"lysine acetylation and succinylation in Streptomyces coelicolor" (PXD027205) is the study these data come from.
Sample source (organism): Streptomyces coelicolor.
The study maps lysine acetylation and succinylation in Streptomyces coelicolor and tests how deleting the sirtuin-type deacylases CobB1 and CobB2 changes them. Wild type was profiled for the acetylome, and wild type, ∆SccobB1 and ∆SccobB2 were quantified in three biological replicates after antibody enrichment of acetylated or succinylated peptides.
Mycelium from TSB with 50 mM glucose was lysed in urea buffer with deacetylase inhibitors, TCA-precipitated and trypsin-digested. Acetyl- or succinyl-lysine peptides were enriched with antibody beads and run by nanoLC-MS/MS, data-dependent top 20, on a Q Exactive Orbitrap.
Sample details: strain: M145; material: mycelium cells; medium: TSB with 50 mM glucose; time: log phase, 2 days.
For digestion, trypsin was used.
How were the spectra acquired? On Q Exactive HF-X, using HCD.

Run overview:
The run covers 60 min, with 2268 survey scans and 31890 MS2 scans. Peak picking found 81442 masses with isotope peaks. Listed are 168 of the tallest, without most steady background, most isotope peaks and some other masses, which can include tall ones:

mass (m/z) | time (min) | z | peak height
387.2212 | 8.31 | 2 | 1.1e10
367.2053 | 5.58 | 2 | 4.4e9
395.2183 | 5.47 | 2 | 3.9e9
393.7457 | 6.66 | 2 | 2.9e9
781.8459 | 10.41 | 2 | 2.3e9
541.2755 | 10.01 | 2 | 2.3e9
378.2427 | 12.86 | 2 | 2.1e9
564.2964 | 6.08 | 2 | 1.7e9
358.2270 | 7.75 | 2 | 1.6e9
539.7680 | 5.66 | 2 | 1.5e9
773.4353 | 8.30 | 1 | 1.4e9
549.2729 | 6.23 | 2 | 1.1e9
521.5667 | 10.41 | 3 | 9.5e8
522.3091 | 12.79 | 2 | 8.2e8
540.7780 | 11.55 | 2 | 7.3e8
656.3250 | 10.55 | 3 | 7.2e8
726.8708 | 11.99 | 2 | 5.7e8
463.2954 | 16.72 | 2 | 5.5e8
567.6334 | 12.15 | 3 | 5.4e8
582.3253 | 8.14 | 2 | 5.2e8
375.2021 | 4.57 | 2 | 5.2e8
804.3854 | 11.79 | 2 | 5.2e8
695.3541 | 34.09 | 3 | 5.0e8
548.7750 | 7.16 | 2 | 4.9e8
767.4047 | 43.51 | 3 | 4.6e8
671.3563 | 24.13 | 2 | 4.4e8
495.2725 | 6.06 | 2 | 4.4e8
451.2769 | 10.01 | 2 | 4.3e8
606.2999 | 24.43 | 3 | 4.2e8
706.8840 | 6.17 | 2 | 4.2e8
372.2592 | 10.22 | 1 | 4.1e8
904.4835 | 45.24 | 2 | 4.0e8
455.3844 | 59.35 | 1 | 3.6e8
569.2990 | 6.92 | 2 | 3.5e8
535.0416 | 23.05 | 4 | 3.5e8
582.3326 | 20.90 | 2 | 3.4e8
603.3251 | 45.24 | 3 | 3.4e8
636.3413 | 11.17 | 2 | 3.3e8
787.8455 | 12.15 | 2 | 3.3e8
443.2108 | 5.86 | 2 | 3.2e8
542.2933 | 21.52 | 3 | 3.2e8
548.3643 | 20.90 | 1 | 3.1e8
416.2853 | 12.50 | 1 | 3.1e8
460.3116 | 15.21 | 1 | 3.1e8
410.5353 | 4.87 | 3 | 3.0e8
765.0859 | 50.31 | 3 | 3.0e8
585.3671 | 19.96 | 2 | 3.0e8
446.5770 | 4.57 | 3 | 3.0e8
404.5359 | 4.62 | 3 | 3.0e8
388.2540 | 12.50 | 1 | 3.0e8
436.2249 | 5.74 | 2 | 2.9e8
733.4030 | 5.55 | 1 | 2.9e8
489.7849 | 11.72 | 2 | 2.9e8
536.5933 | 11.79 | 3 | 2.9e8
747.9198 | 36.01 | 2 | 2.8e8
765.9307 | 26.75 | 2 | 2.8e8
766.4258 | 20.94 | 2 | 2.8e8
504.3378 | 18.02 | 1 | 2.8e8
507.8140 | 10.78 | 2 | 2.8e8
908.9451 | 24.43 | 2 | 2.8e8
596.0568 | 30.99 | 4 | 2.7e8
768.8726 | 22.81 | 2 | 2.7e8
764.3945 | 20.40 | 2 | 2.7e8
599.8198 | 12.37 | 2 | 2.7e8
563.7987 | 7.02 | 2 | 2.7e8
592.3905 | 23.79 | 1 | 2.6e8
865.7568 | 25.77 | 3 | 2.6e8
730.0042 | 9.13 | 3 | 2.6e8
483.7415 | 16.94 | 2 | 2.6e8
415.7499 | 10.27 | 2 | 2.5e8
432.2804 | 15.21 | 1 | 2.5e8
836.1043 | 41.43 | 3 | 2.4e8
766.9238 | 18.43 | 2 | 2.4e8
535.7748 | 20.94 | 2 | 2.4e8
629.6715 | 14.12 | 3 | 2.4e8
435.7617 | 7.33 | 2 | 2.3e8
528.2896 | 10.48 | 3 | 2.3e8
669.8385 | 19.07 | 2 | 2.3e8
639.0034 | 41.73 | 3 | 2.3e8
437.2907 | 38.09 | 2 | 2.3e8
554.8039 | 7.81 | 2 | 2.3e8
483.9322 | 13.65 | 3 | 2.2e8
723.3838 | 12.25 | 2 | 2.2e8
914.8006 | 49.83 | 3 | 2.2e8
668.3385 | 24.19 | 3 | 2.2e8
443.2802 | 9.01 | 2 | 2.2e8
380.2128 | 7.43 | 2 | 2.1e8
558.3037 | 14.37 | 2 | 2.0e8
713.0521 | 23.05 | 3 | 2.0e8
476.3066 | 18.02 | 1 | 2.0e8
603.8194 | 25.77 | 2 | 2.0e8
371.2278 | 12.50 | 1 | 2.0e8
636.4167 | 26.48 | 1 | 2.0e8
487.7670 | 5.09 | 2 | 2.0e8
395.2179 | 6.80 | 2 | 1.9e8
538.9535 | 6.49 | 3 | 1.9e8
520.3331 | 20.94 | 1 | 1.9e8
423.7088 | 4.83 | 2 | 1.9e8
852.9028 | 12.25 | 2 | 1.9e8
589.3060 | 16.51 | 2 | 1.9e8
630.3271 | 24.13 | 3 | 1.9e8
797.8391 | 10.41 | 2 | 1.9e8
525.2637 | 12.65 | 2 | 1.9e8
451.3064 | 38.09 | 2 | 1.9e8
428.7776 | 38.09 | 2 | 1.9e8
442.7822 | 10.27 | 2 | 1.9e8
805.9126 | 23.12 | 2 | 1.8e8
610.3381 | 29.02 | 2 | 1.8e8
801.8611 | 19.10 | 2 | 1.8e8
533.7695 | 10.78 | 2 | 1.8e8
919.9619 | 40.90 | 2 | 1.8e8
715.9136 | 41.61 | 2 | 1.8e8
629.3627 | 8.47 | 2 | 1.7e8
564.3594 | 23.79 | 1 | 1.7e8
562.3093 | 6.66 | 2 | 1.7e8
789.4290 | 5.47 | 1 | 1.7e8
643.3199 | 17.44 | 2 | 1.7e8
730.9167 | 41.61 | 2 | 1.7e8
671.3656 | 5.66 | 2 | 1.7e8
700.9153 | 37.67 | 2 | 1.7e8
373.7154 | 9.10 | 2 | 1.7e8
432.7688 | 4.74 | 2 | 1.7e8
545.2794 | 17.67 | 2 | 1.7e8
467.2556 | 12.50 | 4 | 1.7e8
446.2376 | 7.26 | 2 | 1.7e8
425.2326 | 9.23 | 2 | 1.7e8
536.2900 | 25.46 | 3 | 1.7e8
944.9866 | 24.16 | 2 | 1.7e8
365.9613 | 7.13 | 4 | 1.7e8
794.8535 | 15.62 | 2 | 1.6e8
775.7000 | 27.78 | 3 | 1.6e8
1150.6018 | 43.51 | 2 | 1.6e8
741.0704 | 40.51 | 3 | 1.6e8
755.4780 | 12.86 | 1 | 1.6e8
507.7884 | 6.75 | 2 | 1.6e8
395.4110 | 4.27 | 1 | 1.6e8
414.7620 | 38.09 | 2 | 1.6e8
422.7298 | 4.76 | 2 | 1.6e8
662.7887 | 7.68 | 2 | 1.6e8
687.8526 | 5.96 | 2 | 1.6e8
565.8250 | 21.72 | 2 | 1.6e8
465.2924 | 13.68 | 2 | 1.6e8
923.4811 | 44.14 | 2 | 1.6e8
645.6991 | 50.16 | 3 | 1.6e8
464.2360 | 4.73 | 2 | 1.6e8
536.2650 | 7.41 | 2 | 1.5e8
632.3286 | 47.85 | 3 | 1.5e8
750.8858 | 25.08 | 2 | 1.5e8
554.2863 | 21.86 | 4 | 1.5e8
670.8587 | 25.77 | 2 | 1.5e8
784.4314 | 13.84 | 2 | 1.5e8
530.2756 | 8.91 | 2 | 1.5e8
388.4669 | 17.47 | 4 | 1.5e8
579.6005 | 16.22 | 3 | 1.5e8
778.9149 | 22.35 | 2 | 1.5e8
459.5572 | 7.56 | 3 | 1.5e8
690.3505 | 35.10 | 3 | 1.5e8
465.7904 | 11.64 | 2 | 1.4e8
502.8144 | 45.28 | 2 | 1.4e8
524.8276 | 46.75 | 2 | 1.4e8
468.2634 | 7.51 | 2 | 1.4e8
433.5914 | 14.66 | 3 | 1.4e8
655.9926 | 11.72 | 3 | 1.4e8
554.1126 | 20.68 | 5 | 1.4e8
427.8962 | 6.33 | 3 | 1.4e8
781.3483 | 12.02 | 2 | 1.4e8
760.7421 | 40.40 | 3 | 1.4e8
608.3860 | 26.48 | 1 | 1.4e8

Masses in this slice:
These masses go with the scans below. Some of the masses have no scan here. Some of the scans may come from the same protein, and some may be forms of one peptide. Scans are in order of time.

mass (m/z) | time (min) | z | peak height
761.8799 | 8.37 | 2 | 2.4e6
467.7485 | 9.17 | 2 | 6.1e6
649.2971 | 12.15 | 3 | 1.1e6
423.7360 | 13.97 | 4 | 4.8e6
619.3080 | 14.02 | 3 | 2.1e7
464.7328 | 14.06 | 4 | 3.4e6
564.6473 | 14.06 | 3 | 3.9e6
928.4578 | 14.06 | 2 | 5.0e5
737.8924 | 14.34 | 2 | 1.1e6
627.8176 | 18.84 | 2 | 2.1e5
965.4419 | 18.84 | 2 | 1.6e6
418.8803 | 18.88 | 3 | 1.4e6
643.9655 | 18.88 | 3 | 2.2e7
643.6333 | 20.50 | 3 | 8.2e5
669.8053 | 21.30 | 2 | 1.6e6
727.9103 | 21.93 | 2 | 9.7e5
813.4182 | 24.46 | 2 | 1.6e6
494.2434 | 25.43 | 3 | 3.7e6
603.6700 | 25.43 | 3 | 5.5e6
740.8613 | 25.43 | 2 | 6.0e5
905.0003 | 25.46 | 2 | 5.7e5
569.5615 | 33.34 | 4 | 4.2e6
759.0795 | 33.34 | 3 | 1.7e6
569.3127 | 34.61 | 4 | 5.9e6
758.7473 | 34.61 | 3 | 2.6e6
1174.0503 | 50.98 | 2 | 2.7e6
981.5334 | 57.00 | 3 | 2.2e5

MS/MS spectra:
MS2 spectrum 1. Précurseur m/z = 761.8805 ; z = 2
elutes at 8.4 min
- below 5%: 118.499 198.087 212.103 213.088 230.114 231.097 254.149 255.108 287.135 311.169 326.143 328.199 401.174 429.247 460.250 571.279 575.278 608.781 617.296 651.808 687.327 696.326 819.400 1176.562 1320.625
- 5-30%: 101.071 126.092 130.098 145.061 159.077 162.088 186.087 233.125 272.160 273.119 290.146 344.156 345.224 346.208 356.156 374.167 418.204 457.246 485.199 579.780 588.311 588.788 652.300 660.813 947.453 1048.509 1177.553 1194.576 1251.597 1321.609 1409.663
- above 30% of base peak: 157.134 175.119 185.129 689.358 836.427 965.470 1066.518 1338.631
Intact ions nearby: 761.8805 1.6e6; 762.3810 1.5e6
Matched peaks: 175.119 y1 +R, 290.146 y2 +D, 418.204 y3 +Q, 588.311 y4 +K(+42.01), 689.358 y5 +T, 836.427 y6 +F, 965.470 y7 +E, 1066.518 y8 +T, 1194.576 y9 +Q, 1251.597 y10 +G, 1338.631 y11 +S, 1409.663 y12 +A, 185.129 b2 +IA, 272.160 b3 +S, 457.246 b5 +GQ, 687.327 b7 +TE, 273.119 y2-NH3, 401.174 y3-NH3, 571.279 y4-NH3, 819.400 y6-NH3, 947.453 y7-H2O, 1048.509 y8-H2O, 1176.562 y9-H2O, 1177.553 y9-NH3, 588.788 y9-H2O(2+), 617.296 y10-H2O(2+), 1320.625 y11-H2O, 1321.609 y11-NH3, 660.813 y11-H2O(2+), 696.326 y12-H2O(2+), 254.149 b3-H2O, 311.169 b4-H2O, 157.134 a2, 429.247 a5, 145.061 internal-SG, 159.077 internal-AS, 186.087 internal-GQ, 212.103 internal-QT-H2O, 213.088 internal-TE-H2O, 230.114 internal-QT, 231.097 internal-TE, 287.135 internal-GQT, 344.156 internal-ASGQ, 374.167 internal-SGQT, 101.071 Q immonium, 126.092 K(ac)-NH3 immonium
Sequence: IASGQTEFTK(+42.01)QDR
How sure: 99%
From: Formyltransferase (SCO0499, Q9RK07)

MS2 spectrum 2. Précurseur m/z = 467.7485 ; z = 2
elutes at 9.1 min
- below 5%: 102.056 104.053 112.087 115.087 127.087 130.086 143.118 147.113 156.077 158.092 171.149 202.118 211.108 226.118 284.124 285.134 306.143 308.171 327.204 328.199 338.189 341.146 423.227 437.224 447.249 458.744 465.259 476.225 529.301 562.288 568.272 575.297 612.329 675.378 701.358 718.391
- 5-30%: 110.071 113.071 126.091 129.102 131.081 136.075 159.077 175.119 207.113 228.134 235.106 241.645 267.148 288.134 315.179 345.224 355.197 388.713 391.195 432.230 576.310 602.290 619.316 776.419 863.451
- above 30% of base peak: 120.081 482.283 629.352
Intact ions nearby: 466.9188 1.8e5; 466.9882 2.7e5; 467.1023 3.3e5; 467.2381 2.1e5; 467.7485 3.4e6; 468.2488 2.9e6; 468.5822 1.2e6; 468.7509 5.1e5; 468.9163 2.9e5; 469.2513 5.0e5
Matched peaks: 175.119 y1 +R, 345.224 y2 +K(+42.01), 482.283 y3 +H, 629.352 y4 +F, 315.179 y4(2+), 776.419 y5 +F, 388.713 y5(2+), 863.451 y6 +S, 432.230 y6(2+), 159.077 b2 +AS, 306.143 b3 +F, 158.092 y1-NH3, 328.199 y2-NH3, 465.259 y3-NH3, 612.329 y4-NH3, 423.227 y6-H2O(2+), 288.134 b3-H2O, 131.081 a2, 458.744 p-H2O(2+), 207.113 internal-SF-CO, 235.106 internal-SF, 285.134 internal-FH, 308.171 internal-HK(+42.01), 110.071 H immonium, 112.087 R-NH3 immonium, 120.081 F immonium, 126.091 K(ac)-NH3 immonium, 143.118 K(ac) immonium
Sequence: ASFFHK(+42.01)R
How sure: 99%
From: Formyltransferase (SCO0499, Q9RK07)

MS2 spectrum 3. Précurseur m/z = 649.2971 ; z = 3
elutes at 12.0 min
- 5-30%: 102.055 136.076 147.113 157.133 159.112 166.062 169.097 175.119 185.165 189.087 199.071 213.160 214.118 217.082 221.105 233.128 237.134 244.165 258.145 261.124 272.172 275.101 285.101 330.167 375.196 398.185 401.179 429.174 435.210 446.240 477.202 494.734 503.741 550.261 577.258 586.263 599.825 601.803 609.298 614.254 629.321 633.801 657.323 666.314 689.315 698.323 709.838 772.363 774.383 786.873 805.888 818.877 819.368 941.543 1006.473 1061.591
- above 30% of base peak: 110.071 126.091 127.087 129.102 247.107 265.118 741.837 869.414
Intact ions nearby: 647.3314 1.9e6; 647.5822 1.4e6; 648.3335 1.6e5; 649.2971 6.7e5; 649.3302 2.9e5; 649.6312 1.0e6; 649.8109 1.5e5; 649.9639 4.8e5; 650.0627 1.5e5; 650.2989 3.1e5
Matched peaks: 175.119 y1 +R, 375.196 y3 +AE, 446.240 y4 +A, 609.298 y5 +Y, 772.363 y6 +Y, 869.414 y7 +P, 435.210 y7(2+), 1006.473 y8 +H, 503.741 y8(2+), 577.258 y9(2+) +M(+15.99), 633.801 y10(2+) +L, 698.323 y11(2+) +E, 741.837 y12(2+) +S, 494.734 y8-H2O(2+), 601.803 y10-CH4SO(2+), 689.315 y11-H2O(2+), 709.838 y12-CH4SO(2+), 275.101 b2-H2O, 102.055 a1, 265.118 a2, 189.087 internal-SE-CO, 199.071 internal-SE-H2O, 217.082 internal-SE, 233.128 internal-PY-CO, 258.145 internal-K(+42.01)S, 261.124 internal-PY, 285.101 internal-M(+15.99)H, 330.167 internal-SEL, 398.185 internal-LM(+15.99)H, 477.202 internal-SELM(+15.99), 110.071 H immonium, 126.091 K(ac)-NH3 immonium, 136.076 Y immonium
Sequence: EYK(+42.01)SELM(+15.99)HPYYAAER via the M+1 peak
How sure: 99%
From: Carboxyl transferase (SCO5535, O86517)

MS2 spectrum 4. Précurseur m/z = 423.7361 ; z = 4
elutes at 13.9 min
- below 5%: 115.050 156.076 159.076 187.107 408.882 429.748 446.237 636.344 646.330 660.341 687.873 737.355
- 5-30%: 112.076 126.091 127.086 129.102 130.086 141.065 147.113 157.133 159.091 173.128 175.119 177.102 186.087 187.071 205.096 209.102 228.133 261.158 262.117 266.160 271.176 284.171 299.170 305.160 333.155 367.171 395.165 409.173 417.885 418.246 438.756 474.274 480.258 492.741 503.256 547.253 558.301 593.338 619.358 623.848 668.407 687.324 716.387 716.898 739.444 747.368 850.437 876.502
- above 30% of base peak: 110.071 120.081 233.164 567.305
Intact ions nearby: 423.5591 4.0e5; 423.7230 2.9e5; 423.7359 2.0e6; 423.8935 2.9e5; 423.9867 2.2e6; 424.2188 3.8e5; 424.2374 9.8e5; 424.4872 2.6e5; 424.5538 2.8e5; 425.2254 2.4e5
Matched peaks: 147.113 y1 +K, 284.171 y2 +H, 668.407 y5 +TK(+42.01)I, 739.444 y6 +A, 876.502 y7 +H, 438.756 y7(2+), 474.274 y8(2+) +A, 567.305 y10(2+) +GE, 623.848 y11(2+) +L, 687.873 y13(2+) +GA, 716.387 y14(2+) +G, 261.158 b2 +IF, 446.237 b5 +GGA, 129.102 y1-H2O, 130.086 y1-NH3, 266.160 y2-H2O, 429.748 y7-H2O(2+), 558.301 y10-H2O(2+), 233.164 a2, 418.246 a5, 115.050 internal-GG, 159.076 internal-GE-CO, 177.102 internal-FG-CO, 186.087 internal-GGA, 187.071 internal-GE, 205.096 internal-FG, 209.102 internal-AH, 262.117 internal-FGG, 299.170 internal-GGAL, 333.155 internal-FGGA, 395.165 internal-GEAH, 480.258 internal-HATK(+42.01), 110.071 H immonium, 120.081 F immonium, 126.091 K(ac)-NH3 immonium
Sequence: IFGGALGEAHATK(+42.01)IHK
How sure: 99%
From: Carboxyl transferase (SCO5535, O86517)

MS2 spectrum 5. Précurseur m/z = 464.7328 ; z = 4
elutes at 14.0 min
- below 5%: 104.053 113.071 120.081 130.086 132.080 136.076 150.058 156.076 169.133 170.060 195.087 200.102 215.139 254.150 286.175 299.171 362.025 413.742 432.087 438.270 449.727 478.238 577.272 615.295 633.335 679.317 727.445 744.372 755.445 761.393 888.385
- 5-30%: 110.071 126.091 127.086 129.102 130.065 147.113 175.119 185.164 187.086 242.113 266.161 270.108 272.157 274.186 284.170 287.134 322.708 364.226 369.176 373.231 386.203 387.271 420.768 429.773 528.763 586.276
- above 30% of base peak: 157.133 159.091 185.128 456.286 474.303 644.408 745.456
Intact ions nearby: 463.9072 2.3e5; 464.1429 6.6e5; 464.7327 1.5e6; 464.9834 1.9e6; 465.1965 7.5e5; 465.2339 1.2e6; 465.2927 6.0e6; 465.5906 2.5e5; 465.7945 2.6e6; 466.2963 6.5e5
Matched peaks: 147.113 y1 +K, 284.170 y2 +H, 633.335 y5 +SYV, 761.393 y6 +Q, 449.727 y7(2+) +H, 478.238 y8(2+) +G, 528.763 y9(2+) +T, 586.276 y10(2+) +D, 679.317 y11(2+) +W, 287.134 b2 +DK(+43.01), 386.203 b3 +V, 129.102 y1-H2O, 130.086 y1-NH3, 266.161 y2-H2O, 744.372 y6-NH3, 577.272 y10-H2O(2+), 270.108 b2-NH3, 369.176 b3-NH3, 110.071 H immonium, 136.076 Y immonium, 159.091 W immonium
Sequence: DK(+43.01)VLWDTGHQSYVHK
How sure: 85%
From: 1-deoxy-D-xylulose-5-phosphate synthase 2 (dxs2, Q8CJP7)

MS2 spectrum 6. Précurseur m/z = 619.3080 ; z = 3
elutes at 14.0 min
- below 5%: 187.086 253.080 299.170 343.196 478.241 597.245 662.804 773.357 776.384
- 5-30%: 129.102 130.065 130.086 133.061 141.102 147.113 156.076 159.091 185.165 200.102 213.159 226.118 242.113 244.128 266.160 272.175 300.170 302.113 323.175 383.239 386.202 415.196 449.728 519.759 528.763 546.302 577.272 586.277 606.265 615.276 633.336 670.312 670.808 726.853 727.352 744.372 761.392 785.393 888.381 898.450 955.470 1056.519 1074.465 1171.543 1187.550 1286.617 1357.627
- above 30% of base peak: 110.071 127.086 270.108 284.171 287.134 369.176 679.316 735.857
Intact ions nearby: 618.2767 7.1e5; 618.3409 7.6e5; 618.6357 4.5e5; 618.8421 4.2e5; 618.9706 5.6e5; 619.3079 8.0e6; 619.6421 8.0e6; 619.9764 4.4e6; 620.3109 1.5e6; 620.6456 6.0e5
The same neutral mass as scan 5, in a different charge state and at about the same time. The peaks in common include that scan's y2, y5, y6, y7(2+), y8(2+), y9(2+), y10(2+) and y11(2+).
Matched peaks: 147.113 y1 +K, 284.171 y2 +H, 383.239 y3 +V, 546.302 y4 +Y, 633.336 y5 +S, 761.392 y6 +Q, 898.450 y7 +H, 449.728 y7(2+), 955.470 y8 +G, 478.241 y8(2+), 1056.519 y9 +T, 528.763 y9(2+), 1171.543 y10 +D, 586.277 y10(2+), 1357.627 y11 +W, 679.316 y11(2+), 735.857 y12(2+) +L, 785.393 y13(2+) +V, 287.134 b2 +DK(+43.01), 386.202 b3 +V, 129.102 y1-H2O, 130.086 y1-NH3, 266.160 y2-H2O, 744.372 y6-NH3, 519.759 y9-H2O(2+), 577.272 y10-H2O(2+), 670.312 y11-H2O(2+), 670.808 y11-NH3(2+), 726.853 y12-H2O(2+), 776.384 y13-H2O(2+), 270.108 b2-NH3, 369.176 b3-NH3, 185.165 internal-VL-CO, 213.159 internal-VL, 272.175 internal-LW-CO, 300.170 internal-LW, 302.113 internal-WD, 415.196 internal-LWD, 110.071 H immonium, 159.091 W immonium, 727.352 y12-H2O(2+) M+1
Sequence: DK(+43.01)VLWDTGHQSYVHK
How sure: 90%
From: 1-deoxy-D-xylulose-5-phosphate synthase 2 (dxs2, Q8CJP7)

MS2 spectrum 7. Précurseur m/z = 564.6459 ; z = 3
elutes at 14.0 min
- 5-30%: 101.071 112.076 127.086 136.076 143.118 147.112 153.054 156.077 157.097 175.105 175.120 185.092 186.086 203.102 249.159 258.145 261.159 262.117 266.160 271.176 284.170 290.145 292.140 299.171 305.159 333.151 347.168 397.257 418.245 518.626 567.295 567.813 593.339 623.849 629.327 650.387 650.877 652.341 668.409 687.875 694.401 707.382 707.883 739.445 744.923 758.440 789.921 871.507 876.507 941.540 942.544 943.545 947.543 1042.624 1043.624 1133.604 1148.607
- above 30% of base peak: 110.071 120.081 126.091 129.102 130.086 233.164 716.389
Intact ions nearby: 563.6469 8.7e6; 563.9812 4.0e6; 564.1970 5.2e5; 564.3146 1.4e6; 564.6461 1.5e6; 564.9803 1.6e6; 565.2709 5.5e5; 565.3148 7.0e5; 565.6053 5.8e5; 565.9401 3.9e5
The same neutral mass as scan 4, at another charge and at about the same time. Recurring here: scan 4's y1, y2, y5, y6, y7, y11(2+), y13(2+) and y14(2+).
Matched peaks: 147.112 y1 +K, 284.170 y2 +H, 397.257 y3 +I, 668.409 y5 +TK(+42.01), 739.445 y6 +A, 876.507 y7 +H, 947.543 y8 +A, 1133.604 y10 +GE, 623.849 y11(2+) +L, 687.875 y13(2+) +GA, 716.389 y14(2+) +G, 789.921 y15(2+) +F, 261.159 b2 +IF, 129.102 y1-H2O, 130.086 y1-NH3, 266.160 y2-H2O, 707.382 y14-H2O(2+), 707.883 y14-NH3(2+), 233.164 a2, 186.086 internal-GGA, 262.117 internal-FGG, 299.171 internal-GGAL, 110.071 H immonium, 120.081 F immonium, 126.091 K(ac)-NH3 immonium, 143.118 K(ac) immonium
Sequence: IFGGALGEAHATK(+42.01)IHK
How sure: 99%
From: Carboxyl transferase (SCO5535, O86517)

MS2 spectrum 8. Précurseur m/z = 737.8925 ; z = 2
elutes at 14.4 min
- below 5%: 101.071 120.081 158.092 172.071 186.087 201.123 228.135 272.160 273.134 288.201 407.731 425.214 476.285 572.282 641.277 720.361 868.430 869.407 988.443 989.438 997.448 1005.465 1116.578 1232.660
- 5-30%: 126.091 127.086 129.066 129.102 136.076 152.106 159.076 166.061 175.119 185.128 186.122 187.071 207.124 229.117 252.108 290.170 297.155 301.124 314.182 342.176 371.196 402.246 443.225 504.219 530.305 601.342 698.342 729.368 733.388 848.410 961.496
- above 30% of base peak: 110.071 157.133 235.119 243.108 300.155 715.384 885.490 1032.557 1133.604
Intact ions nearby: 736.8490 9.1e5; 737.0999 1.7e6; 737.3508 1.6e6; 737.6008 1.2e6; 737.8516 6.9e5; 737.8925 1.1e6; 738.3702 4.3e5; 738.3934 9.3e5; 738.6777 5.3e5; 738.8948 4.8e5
Matched peaks: 175.119 y1 +R, 288.201 y2 +L, 402.246 y3 +N, 530.305 y4 +Q, 601.342 y5 +A, 715.384 y6 +N, 885.490 y7 +K(+42.01), 1032.557 y8 +F, 1133.604 y9 +T, 129.066 b2 +AG, 243.108 b3 +N, 342.176 b4 +V, 443.225 b5 +T, 158.092 y1-NH3, 1116.578 y9-NH3, 425.214 b5-H2O, 572.282 b6-H2O, 101.071 a2, 314.182 a4, 120.081 F immonium, 126.091 K(ac)-NH3 immonium
Sequence: AGNVTFK(+42.01)NAQNLR
How sure: 99%
From: TatD family hydrolase (SCO3151, Q9RKD6)

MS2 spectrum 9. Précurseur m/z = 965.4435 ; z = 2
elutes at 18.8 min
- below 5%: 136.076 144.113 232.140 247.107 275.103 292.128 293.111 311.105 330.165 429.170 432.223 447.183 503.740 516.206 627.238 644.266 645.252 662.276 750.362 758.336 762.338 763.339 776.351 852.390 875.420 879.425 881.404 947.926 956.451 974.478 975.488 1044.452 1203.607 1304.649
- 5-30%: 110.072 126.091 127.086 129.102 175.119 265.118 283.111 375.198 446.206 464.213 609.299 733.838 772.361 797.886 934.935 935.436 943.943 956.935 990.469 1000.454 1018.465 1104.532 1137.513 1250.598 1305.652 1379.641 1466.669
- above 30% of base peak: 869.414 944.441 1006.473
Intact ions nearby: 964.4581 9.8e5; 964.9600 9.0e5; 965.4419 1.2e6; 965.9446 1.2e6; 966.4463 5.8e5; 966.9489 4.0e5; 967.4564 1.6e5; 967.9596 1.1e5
Matched peaks: 175.119 y1 +R, 375.198 y3 +AE, 609.299 y5 +YA, 772.361 y6 +Y, 869.414 y7 +P, 1006.473 y8 +H, 503.740 y8(2+), 1137.513 y9 +M, 1250.598 y10 +L, 1379.641 y11 +E, 1466.669 y12 +S, 733.838 y12(2+), 293.111 b2 +EY, 464.213 b3 +K(+43.01), 852.390 y7-NH3, 275.103 b2-H2O, 446.206 b3-H2O, 447.183 b3-NH3, 662.276 b5-H2O, 776.351 b6-NH3, 1044.452 b8-NH3, 265.118 a2, 956.935 p-NH3(2+), 330.165 internal-SEL, 110.072 H immonium, 136.076 Y immonium
Sequence: EYK(+43.01)SELMHPYYAAER
How sure: 90%
From: Carboxyl transferase (SCO5535, O86517)

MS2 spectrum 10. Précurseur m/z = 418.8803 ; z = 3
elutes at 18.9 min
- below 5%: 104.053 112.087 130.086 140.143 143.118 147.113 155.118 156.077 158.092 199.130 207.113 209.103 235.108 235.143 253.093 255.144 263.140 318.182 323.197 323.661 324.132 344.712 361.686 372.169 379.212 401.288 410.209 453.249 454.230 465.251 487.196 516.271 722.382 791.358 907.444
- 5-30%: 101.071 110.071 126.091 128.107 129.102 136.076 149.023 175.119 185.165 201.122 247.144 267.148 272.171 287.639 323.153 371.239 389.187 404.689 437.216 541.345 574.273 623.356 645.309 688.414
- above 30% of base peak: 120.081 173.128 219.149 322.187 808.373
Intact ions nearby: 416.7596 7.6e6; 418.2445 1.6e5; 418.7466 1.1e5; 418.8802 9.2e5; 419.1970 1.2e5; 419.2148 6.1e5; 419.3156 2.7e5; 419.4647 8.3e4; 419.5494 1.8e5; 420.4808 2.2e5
Matched peaks: 175.119 y1 +R, 322.187 y2 +F, 437.216 y3 +D, 574.273 y4 +H, 287.639 y4(2+), 645.309 y5 +A, 323.153 y5(2+), 808.373 y6 +Y, 404.689 y6(2+), 907.444 y7 +V, 454.230 y7(2+), 201.122 b2 +TV, 158.092 y1-NH3, 173.128 a2, 207.113 internal-YA-CO, 209.103 internal-AH, 219.149 internal-VF-CO, 235.108 internal-YA, 235.143 internal-VY-CO, 247.144 internal-VF, 253.093 internal-HD, 263.140 internal-VY, 324.132 internal-AHD, 372.169 internal-YAH, 410.209 internal-FVY, 487.196 internal-YAHD, 110.071 H immonium, 112.087 R-NH3 immonium, 120.081 F immonium, 136.076 Y immonium
Sequence: TVFVYAHDFR
How sure: 99%
From: Carboxyl transferase (SCO5535, O86517)

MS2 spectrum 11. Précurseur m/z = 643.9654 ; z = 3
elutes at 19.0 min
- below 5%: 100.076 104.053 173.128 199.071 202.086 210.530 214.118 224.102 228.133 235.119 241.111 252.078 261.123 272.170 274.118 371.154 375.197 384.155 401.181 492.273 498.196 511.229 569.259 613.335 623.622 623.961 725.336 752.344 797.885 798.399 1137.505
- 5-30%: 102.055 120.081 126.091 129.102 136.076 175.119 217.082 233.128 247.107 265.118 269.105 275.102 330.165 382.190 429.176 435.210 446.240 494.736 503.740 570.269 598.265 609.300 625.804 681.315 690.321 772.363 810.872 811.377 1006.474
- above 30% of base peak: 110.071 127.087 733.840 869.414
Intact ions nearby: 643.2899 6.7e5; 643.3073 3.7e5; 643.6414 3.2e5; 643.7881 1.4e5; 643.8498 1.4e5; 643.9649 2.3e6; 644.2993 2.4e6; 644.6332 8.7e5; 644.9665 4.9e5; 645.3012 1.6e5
Matched peaks: 175.119 y1 +R, 375.197 y3 +AE, 446.240 y4 +A, 609.300 y5 +Y, 772.363 y6 +Y, 869.414 y7 +P, 435.210 y7(2+), 1006.474 y8 +H, 503.740 y8(2+), 1137.505 y9 +M, 569.259 y9(2+), 625.804 y10(2+) +L, 690.321 y11(2+) +E, 733.840 y12(2+) +S, 494.736 y8-H2O(2+), 681.315 y11-H2O(2+), 725.336 y12-NH3(2+), 275.102 b2-H2O, 570.269 b9-H2O(2+), 102.055 a1, 265.118 a2, 199.071 internal-SE-H2O, 217.082 internal-SE, 233.128 internal-PY-CO, 235.119 internal-HP, 241.111 internal-MH-CO, 261.123 internal-PY, 269.105 internal-MH, 330.165 internal-SEL, 382.190 internal-LMH, 511.229 internal-ELMH, 104.053 M immonium, 110.071 H immonium, 126.091 K(ac)-NH3 immonium, 136.076 Y immonium
Sequence: EYK(+42.01)SELMHPYYAAER via the M+1 peak
How sure: 99%
From: Carboxyl transferase (SCO5535, O86517)

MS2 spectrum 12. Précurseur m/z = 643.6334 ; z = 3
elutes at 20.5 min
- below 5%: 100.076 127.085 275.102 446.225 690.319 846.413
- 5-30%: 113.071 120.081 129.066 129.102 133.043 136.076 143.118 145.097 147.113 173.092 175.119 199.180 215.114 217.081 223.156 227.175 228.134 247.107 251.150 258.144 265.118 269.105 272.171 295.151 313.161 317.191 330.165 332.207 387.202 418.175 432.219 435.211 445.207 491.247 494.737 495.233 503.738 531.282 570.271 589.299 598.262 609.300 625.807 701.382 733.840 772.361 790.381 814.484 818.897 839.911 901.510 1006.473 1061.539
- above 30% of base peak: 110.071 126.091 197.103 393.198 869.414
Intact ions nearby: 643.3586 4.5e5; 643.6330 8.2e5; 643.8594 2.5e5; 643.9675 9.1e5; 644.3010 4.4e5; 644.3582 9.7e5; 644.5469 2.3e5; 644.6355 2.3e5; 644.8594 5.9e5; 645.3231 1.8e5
Against scan 9, the neutral mass is about 0.99 Da lighter. Shared peaks include scan 9's y1, y5, y6, y7, y8, y8(2+) and y12(2+).
Matched peaks: 175.119 y1 +R, 609.300 y5, 772.361 y6 +Y, 869.414 y7 +P, 435.211 y7(2+), 1006.473 y8 +H, 503.738 y8(2+), 625.807 y10(2+) +LM, 690.319 y11(2+) +E, 733.840 y12(2+) +S, 818.897 y13(2+) +K(+42.01), 494.737 y8-H2O(2+), 275.102 b2-H2O, 445.207 b3-H2O, 265.118 a2, 330.165 internal-SEL, 110.071 H immonium, 126.091 K(ac)-NH3 immonium, 136.076 Y immonium, 143.118 K(ac) immonium
Sequence: EYK(+42.01)SELMHPYYAAER
How sure: 99%
From: Carboxyl transferase (SCO5535, O86517)

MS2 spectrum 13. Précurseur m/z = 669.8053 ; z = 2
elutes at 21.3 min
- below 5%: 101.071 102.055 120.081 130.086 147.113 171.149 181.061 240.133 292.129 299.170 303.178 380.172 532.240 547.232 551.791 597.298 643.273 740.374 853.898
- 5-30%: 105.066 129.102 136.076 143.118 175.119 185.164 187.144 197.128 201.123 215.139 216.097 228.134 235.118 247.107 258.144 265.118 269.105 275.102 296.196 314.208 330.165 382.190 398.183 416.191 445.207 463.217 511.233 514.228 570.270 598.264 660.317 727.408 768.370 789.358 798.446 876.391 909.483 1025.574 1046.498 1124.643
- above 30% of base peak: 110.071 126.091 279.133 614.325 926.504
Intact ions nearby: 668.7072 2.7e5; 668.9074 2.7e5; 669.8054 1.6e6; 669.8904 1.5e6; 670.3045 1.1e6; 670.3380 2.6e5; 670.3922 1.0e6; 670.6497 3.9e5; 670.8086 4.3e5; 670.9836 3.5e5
Matched peaks: 279.133 y2 +PY, 416.191 y3 +H, 547.232 y4 +M, 660.317 y5 +L, 789.358 y6 +E, 876.391 y7 +S, 1046.498 y8 +K(+42.01), 463.217 b3 +EYK(+42.01), 398.183 y3-H2O, 275.102 b2-H2O, 445.207 b3-H2O, 532.240 b4-H2O, 102.055 a1, 265.118 a2, 330.165 internal-SEL, 382.190 internal-LMH, 511.233 internal-ELMH, 110.071 H immonium, 126.091 K(ac)-NH3 immonium, 136.076 Y immonium, 143.118 K(ac) immonium
Sequence: EYK(+42.01)SELMHPY
How sure: 99%
From: Carboxyl transferase (SCO5535, O86517)

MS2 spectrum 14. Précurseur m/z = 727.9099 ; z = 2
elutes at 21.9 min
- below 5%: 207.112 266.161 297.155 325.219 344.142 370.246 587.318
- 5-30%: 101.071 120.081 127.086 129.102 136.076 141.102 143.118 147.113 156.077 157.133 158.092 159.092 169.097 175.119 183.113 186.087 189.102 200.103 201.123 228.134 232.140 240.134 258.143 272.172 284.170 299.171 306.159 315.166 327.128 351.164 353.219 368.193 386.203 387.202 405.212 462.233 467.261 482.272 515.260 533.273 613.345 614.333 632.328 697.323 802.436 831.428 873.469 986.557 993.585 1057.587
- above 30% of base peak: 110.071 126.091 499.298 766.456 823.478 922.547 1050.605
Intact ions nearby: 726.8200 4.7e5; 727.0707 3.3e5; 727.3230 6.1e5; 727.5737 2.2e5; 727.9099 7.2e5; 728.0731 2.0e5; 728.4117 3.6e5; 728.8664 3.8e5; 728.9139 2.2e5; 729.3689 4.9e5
Matched peaks: 175.119 y1 +R, 232.140 y2 +G, 499.298 y5 +PAV, 766.456 y8 +PAV, 823.478 y9 +G, 922.547 y10 +V, 993.585 y11 +A, 1050.605 y12 +G, 405.212 b3 +FSK(+42.01), 462.233 b4 +G, 533.273 b5 +A, 158.092 y1-NH3, 482.272 y5-NH3, 387.202 b3-H2O, 515.260 b5-H2O, 614.333 b6-H2O, 207.112 a2, 141.102 internal-PA-CO, 169.097 internal-PA, 228.134 internal-K(+42.01)G, 240.134 internal-SK(+42.01)-H2O, 258.143 internal-SK(+42.01), 297.155 internal-SK(+42.01)G-H2O, 299.171 internal-K(+42.01)GA, 315.166 internal-SK(+42.01)G, 386.203 internal-SK(+42.01)GA, 120.081 F immonium, 126.091 K(ac)-NH3 immonium, 143.118 K(ac) immonium
Sequence: FSK(+42.01)GAVGPAVPAVGR
How sure: 99%
From: 1-deoxy-D-xylulose-5-phosphate synthase 2 (dxs2, Q8CJP7)

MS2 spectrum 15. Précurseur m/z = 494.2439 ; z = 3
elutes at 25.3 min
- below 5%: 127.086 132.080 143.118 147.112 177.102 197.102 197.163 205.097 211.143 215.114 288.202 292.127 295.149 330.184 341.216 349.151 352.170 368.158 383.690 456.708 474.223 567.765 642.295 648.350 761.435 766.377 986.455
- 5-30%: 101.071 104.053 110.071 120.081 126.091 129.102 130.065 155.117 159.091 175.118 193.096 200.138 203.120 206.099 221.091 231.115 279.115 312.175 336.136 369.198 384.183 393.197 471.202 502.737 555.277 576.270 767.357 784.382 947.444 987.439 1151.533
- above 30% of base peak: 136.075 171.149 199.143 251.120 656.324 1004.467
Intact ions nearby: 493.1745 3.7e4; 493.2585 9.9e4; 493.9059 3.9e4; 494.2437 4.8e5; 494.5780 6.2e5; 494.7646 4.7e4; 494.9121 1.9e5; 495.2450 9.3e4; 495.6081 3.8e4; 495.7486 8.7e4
Matched peaks: 175.118 y1 +R, 312.175 y2 +H, 369.198 y3 +G, 555.277 y4 +W, 656.324 y5 +T, 784.382 y6 +Q, 947.444 y7 +Y, 474.223 y7(2+), 1004.467 y8 +G, 502.737 y8(2+), 1151.533 y9 +F, 576.270 y9(2+), 199.143 b2 +VV, 330.184 b3 +M, 295.149 y2-NH3, 352.170 y3-NH3, 766.377 y6-H2O, 767.357 y6-NH3, 383.690 y6-H2O(2+), 384.183 y6-NH3(2+), 986.455 y8-H2O, 987.439 y8-NH3, 171.149 a2, 177.102 internal-FG-CO, 193.096 internal-GY-CO, 203.120 internal-VM-CO, 205.097 internal-FG, 221.091 internal-GY, 231.115 internal-VM, 251.120 internal-MF-CO, 279.115 internal-MF, 292.127 internal-YQ, 336.136 internal-MFG, 349.151 internal-GYQ, 368.158 internal-FGY, 101.071 Q immonium, 104.053 M immonium, 110.071 H immonium, 120.081 F immonium, 136.075 Y immonium, 159.091 W immonium
Sequence: VVMFGYQTWGHR
How sure: 99%
From: Formyltransferase (SCO0499, Q9RK07)

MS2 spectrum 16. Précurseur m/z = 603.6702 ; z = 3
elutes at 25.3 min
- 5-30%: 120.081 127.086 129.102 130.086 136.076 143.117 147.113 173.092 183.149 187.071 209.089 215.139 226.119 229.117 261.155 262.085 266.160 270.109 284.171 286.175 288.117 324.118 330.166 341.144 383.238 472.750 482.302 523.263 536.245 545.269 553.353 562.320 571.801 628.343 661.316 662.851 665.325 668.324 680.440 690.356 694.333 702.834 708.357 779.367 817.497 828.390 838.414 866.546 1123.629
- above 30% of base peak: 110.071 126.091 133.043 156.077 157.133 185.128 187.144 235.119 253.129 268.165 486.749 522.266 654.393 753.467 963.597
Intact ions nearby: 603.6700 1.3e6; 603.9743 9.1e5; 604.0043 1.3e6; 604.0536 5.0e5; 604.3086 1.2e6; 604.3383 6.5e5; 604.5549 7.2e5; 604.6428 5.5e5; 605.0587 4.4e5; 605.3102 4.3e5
Matched peaks: 147.113 y1 +K, 284.171 y2 +H, 383.238 y3 +V, 553.353 y4 +K(+42.01), 654.393 y5 +T, 753.467 y6 +V, 866.546 y7 +L, 963.597 y8 +P, 482.302 y8(2+), 1123.629 y9 +C(+57.02), 562.320 y9(2+), 185.128 b2 +LA, 286.175 b3 +T, 129.102 y1-H2O, 130.086 y1-NH3, 266.160 y2-H2O, 268.165 b3-H2O, 828.390 b8-H2O, 157.133 a2, 270.109 internal-DAT-H2O, 288.117 internal-DAT, 330.166 internal-TID, 110.071 H immonium, 126.091 K(ac)-NH3 immonium, 133.043 C(cam) immonium, 143.117 K(ac) immonium
Sequence: LATIDATC(+57.02)PLVTK(+42.01)VHK
How sure: 99%
From: 4-hydroxy-3-methylbut-2-enyl diphosphate reductase (ispH, Q9FBM1)

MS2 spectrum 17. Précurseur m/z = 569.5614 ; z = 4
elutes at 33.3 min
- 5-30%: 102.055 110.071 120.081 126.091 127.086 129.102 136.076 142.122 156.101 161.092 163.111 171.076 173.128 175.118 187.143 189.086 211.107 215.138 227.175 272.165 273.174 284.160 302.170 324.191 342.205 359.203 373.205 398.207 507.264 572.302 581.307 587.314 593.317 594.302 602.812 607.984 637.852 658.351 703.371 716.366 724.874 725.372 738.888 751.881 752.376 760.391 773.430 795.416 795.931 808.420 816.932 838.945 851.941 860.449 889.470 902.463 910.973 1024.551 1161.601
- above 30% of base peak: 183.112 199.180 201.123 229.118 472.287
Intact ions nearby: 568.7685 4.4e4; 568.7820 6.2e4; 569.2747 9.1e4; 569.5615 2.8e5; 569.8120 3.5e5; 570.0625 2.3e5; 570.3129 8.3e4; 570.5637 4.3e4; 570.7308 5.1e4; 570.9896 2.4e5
Matched peaks: no assignments
Sequence: unassigned

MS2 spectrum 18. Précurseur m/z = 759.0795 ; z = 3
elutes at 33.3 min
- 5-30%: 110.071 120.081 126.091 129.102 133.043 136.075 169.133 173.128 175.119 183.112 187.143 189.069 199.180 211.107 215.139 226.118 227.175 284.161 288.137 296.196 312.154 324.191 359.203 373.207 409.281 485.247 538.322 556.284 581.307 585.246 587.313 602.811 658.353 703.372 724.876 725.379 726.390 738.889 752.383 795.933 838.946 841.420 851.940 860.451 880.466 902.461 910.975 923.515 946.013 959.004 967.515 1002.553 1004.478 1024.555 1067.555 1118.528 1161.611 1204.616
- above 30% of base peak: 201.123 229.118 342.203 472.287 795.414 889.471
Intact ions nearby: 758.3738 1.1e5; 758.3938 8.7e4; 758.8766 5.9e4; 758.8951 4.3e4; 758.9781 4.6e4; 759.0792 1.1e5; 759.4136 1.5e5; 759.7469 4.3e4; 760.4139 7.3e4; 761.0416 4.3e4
Matched peaks: no assignments
Sequence: unknown

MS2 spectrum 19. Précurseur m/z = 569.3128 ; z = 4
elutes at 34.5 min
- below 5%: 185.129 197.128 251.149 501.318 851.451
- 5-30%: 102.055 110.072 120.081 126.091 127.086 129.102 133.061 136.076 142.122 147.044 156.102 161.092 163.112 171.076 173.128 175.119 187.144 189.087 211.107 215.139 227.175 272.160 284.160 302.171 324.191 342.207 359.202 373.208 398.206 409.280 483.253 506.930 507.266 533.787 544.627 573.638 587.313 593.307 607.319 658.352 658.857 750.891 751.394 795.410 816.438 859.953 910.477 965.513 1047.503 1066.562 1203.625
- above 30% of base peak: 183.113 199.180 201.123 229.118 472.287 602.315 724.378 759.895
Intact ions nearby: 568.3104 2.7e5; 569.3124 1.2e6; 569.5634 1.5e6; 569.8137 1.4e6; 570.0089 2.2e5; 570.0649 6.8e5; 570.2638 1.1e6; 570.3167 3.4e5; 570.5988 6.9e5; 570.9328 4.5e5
Matched peaks: 175.119 y1 +R, 359.202 y3 +PS, 472.287 y4 +L, 587.313 y5 +D, 658.352 y6 +A, 795.410 y7 +H, 398.206 y7(2+), 965.513 y8 +K(+42.01), 1066.562 y9 +T, 533.787 y9(2+), 1203.625 y10 +H, 602.315 y10(2+), 658.857 y11(2+) +L, 724.378 y12(2+) +M, 759.895 y13(2+) +A, 506.930 y13(3+), 816.438 y14(2+) +L, 544.627 y14(3+), 859.953 y15(2+) +S, 573.638 y15(3+), 910.477 y16(2+) +T, 607.319 y16(3+), 229.118 b2 +EV, 593.307 y10-H2O(2+), 750.891 y13-H2O(2+), 211.107 b2-H2O, 324.191 b3-H2O, 102.055 a1, 201.123 a2, 161.092 internal-TS-CO, 171.076 internal-TS-H2O, 185.129 internal-LA, 187.144 internal-IT-CO, 189.087 internal-TS, 197.128 internal-IT-H2O, 199.180 internal-LI-CO, 215.139 internal-IT, 227.175 internal-LI, 251.149 internal-LH, 272.160 internal-TK(+42.01), 284.160 internal-ITS-H2O, 302.171 internal-ITS, 373.208 internal-TSLA, 110.072 H immonium, 126.091 K(ac)-NH3 immonium, 507.266 y13(3+) M+1, 751.394 y13-H2O(2+) M+1
Sequence: EVLITSLAMLHTK(+42.01)HADLPSR
How sure: 99%
From: Carboxyl transferase (SCO5535, O86517)

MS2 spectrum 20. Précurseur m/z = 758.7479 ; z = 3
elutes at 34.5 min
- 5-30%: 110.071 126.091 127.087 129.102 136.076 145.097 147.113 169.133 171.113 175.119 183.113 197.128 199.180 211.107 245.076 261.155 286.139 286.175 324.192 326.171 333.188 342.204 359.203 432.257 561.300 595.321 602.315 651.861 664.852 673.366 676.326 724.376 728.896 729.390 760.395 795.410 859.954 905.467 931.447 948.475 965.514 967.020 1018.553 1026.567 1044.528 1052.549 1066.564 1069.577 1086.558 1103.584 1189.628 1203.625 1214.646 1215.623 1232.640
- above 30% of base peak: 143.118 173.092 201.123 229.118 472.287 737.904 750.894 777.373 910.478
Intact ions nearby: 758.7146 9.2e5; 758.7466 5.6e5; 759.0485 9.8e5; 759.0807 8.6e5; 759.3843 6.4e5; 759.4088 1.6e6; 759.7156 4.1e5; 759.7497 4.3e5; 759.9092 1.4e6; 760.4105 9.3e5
The same neutral mass as scan 19, at another charge and at about the same time. The peaks in common include that scan's y7, y8, y9, y10, y10(2+), y12(2+), y15(2+) and y16(2+).
Matched peaks: 175.119 y1 +R, 359.203 y3 +PS, 472.287 y4 +L, 795.410 y7 +HAD, 965.514 y8 +K(+42.01), 1066.564 y9 +T, 1203.625 y10 +H, 602.315 y10(2+), 724.376 y12(2+) +ML, 859.954 y15(2+) +SLA, 910.478 y16(2+) +T, 967.020 y17(2+) +I, 229.118 b2 +EV, 342.204 b3 +L, 750.894 y13-H2O(2+), 211.107 b2-H2O, 324.192 b3-H2O, 201.123 a2, 326.171 internal-DLP, 110.071 H immonium, 126.091 K(ac)-NH3 immonium, 143.118 K(ac) immonium
Sequence: EVLITSLAMLHTK(+42.01)HADLPSR
How sure: 99%
From: Carboxyl transferase (SCO5535, O86517)

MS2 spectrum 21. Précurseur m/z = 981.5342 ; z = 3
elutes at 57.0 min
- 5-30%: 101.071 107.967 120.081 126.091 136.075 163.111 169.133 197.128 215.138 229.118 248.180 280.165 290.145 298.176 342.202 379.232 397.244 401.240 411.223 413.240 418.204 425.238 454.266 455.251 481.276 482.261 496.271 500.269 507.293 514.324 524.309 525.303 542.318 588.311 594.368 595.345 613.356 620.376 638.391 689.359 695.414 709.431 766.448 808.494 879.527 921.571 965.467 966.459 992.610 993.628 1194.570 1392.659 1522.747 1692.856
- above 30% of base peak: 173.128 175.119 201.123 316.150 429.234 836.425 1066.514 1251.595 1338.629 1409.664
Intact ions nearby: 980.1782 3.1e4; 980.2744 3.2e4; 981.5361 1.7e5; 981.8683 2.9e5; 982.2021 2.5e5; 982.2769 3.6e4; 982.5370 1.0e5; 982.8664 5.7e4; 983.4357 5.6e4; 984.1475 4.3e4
Against scan 1, the neutral mass is about 1419.83 Da heavier. The peaks in common include that scan's y5, y6, y7, y8, y9, y10, y11 and y12.
Matched peaks: 175.119 y1 +R, 290.145 y2 +D, 418.204 y3 +Q, 588.311 y4 +K(+42.01), 689.359 y5 +T, 836.425 y6 +F, 965.467 y7 +E, 1066.514 y8 +T, 1194.570 y9 +Q, 1251.595 y10 +G, 1338.629 y11 +S, 1409.664 y12 +A, 1522.747 y13 +I, 1692.856 y15 +GL, 201.123 b2 +TV, 316.150 b3 +D, 429.234 b4 +L, 542.318 b5 +I, 613.356 b6 +A, 411.223 b4-H2O, 524.309 b5-H2O, 595.345 b6-H2O, 173.128 a2, 401.240 a4, 514.324 a5, 169.133 internal-PV-CO, 197.128 internal-PV, 229.118 internal-DL, 280.165 internal-PVT-H2O, 298.176 internal-PVT, 342.202 internal-DLI, 397.244 internal-PVTV, 413.240 internal-DLIA, 454.266 internal-PVTVG, 525.303 internal-PVTVGA, 101.071 Q immonium, 120.081 F immonium, 126.091 K(ac)-NH3 immonium
Sequence: TVDLIAPVTVGALGLIASGQTEFTK(+42.01)QDR
How sure: 99%
From: Formyltransferase (SCO0499, Q9RK07)

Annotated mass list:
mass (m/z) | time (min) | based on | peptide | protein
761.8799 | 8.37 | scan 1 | IASGQTEFTK(+42.01)QDR | Formyltransferase (Q9RK07)
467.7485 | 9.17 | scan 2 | ASFFHK(+42.01)R | Formyltransferase (Q9RK07)
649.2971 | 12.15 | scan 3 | EYK(+42.01)SELM(+15.99)HPYYAAER via the M+1 peak | Carboxyl transferase (O86517)
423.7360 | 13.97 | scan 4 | IFGGALGEAHATK(+42.01)IHK | Carboxyl transferase (O86517)
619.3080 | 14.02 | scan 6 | DK(+43.01)VLWDTGHQSYVHK | dxs2
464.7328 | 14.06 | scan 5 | DK(+43.01)VLWDTGHQSYVHK | dxs2
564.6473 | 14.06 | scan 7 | IFGGALGEAHATK(+42.01)IHK | Carboxyl transferase (O86517)
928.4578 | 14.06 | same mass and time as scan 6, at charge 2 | DK(+43.01)VLWDTGHQSYVHK | dxs2
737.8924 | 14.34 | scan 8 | AGNVTFK(+42.01)NAQNLR | TatD family hydrolase (Q9RKD6)
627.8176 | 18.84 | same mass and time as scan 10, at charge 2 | TVFVYAHDFR | Carboxyl transferase (O86517)
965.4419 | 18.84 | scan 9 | EYK(+43.01)SELMHPYYAAER | Carboxyl transferase (O86517)
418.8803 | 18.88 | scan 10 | TVFVYAHDFR | Carboxyl transferase (O86517)
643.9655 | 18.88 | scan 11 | EYK(+42.01)SELMHPYYAAER via the M+1 peak | Carboxyl transferase (O86517)
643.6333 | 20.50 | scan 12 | EYK(+42.01)SELMHPYYAAER | Carboxyl transferase (O86517)
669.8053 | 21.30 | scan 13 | EYK(+42.01)SELMHPY | Carboxyl transferase (O86517)
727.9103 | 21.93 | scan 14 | FSK(+42.01)GAVGPAVPAVGR | dxs2
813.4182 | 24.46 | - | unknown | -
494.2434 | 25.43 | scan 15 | VVMFGYQTWGHR | Formyltransferase (Q9RK07)
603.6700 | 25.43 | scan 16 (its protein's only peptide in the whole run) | LATIDATC(+57.02)PLVTK(+42.01)VHK | ispH (rests on one peptide)
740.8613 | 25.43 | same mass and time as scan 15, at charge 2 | VVMFGYQTWGHR | Formyltransferase (Q9RK07)
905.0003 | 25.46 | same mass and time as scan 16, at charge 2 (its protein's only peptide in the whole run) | LATIDATC(+57.02)PLVTK(+42.01)VHK | ispH (rests on one peptide)
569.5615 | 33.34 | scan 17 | unknown | -
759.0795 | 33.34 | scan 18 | unknown | -
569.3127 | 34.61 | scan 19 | EVLITSLAMLHTK(+42.01)HADLPSR | Carboxyl transferase (O86517)
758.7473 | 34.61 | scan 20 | EVLITSLAMLHTK(+42.01)HADLPSR | Carboxyl transferase (O86517)
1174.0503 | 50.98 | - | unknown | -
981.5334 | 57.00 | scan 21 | TVDLIAPVTVGALGLIASGQTEFTK(+42.01)QDR | Formyltransferase (Q9RK07)

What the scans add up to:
- Scans 1, 2, 15 and 21: 4 peptides of Formyltransferase (SCO0499, Q9RK07). These scans cover residues 3-14, 167-194 and 197-203 of its 315 residues.
- Scans 3, 4, 7, 9, 10, 11, 12, 13, 19 and 20: 5 peptides of Carboxyl transferase (SCO5535, O86517). These scans cover residues 98-123, 473-487 and 501-520 of its 527 residues.
- Scans 5, 6 and 14: 2 peptides of 1-deoxy-D-xylulose-5-phosphate synthase 2 (dxs2, Q8CJP7). These scans cover residues 65-79 and 472-486 of its 642 residues.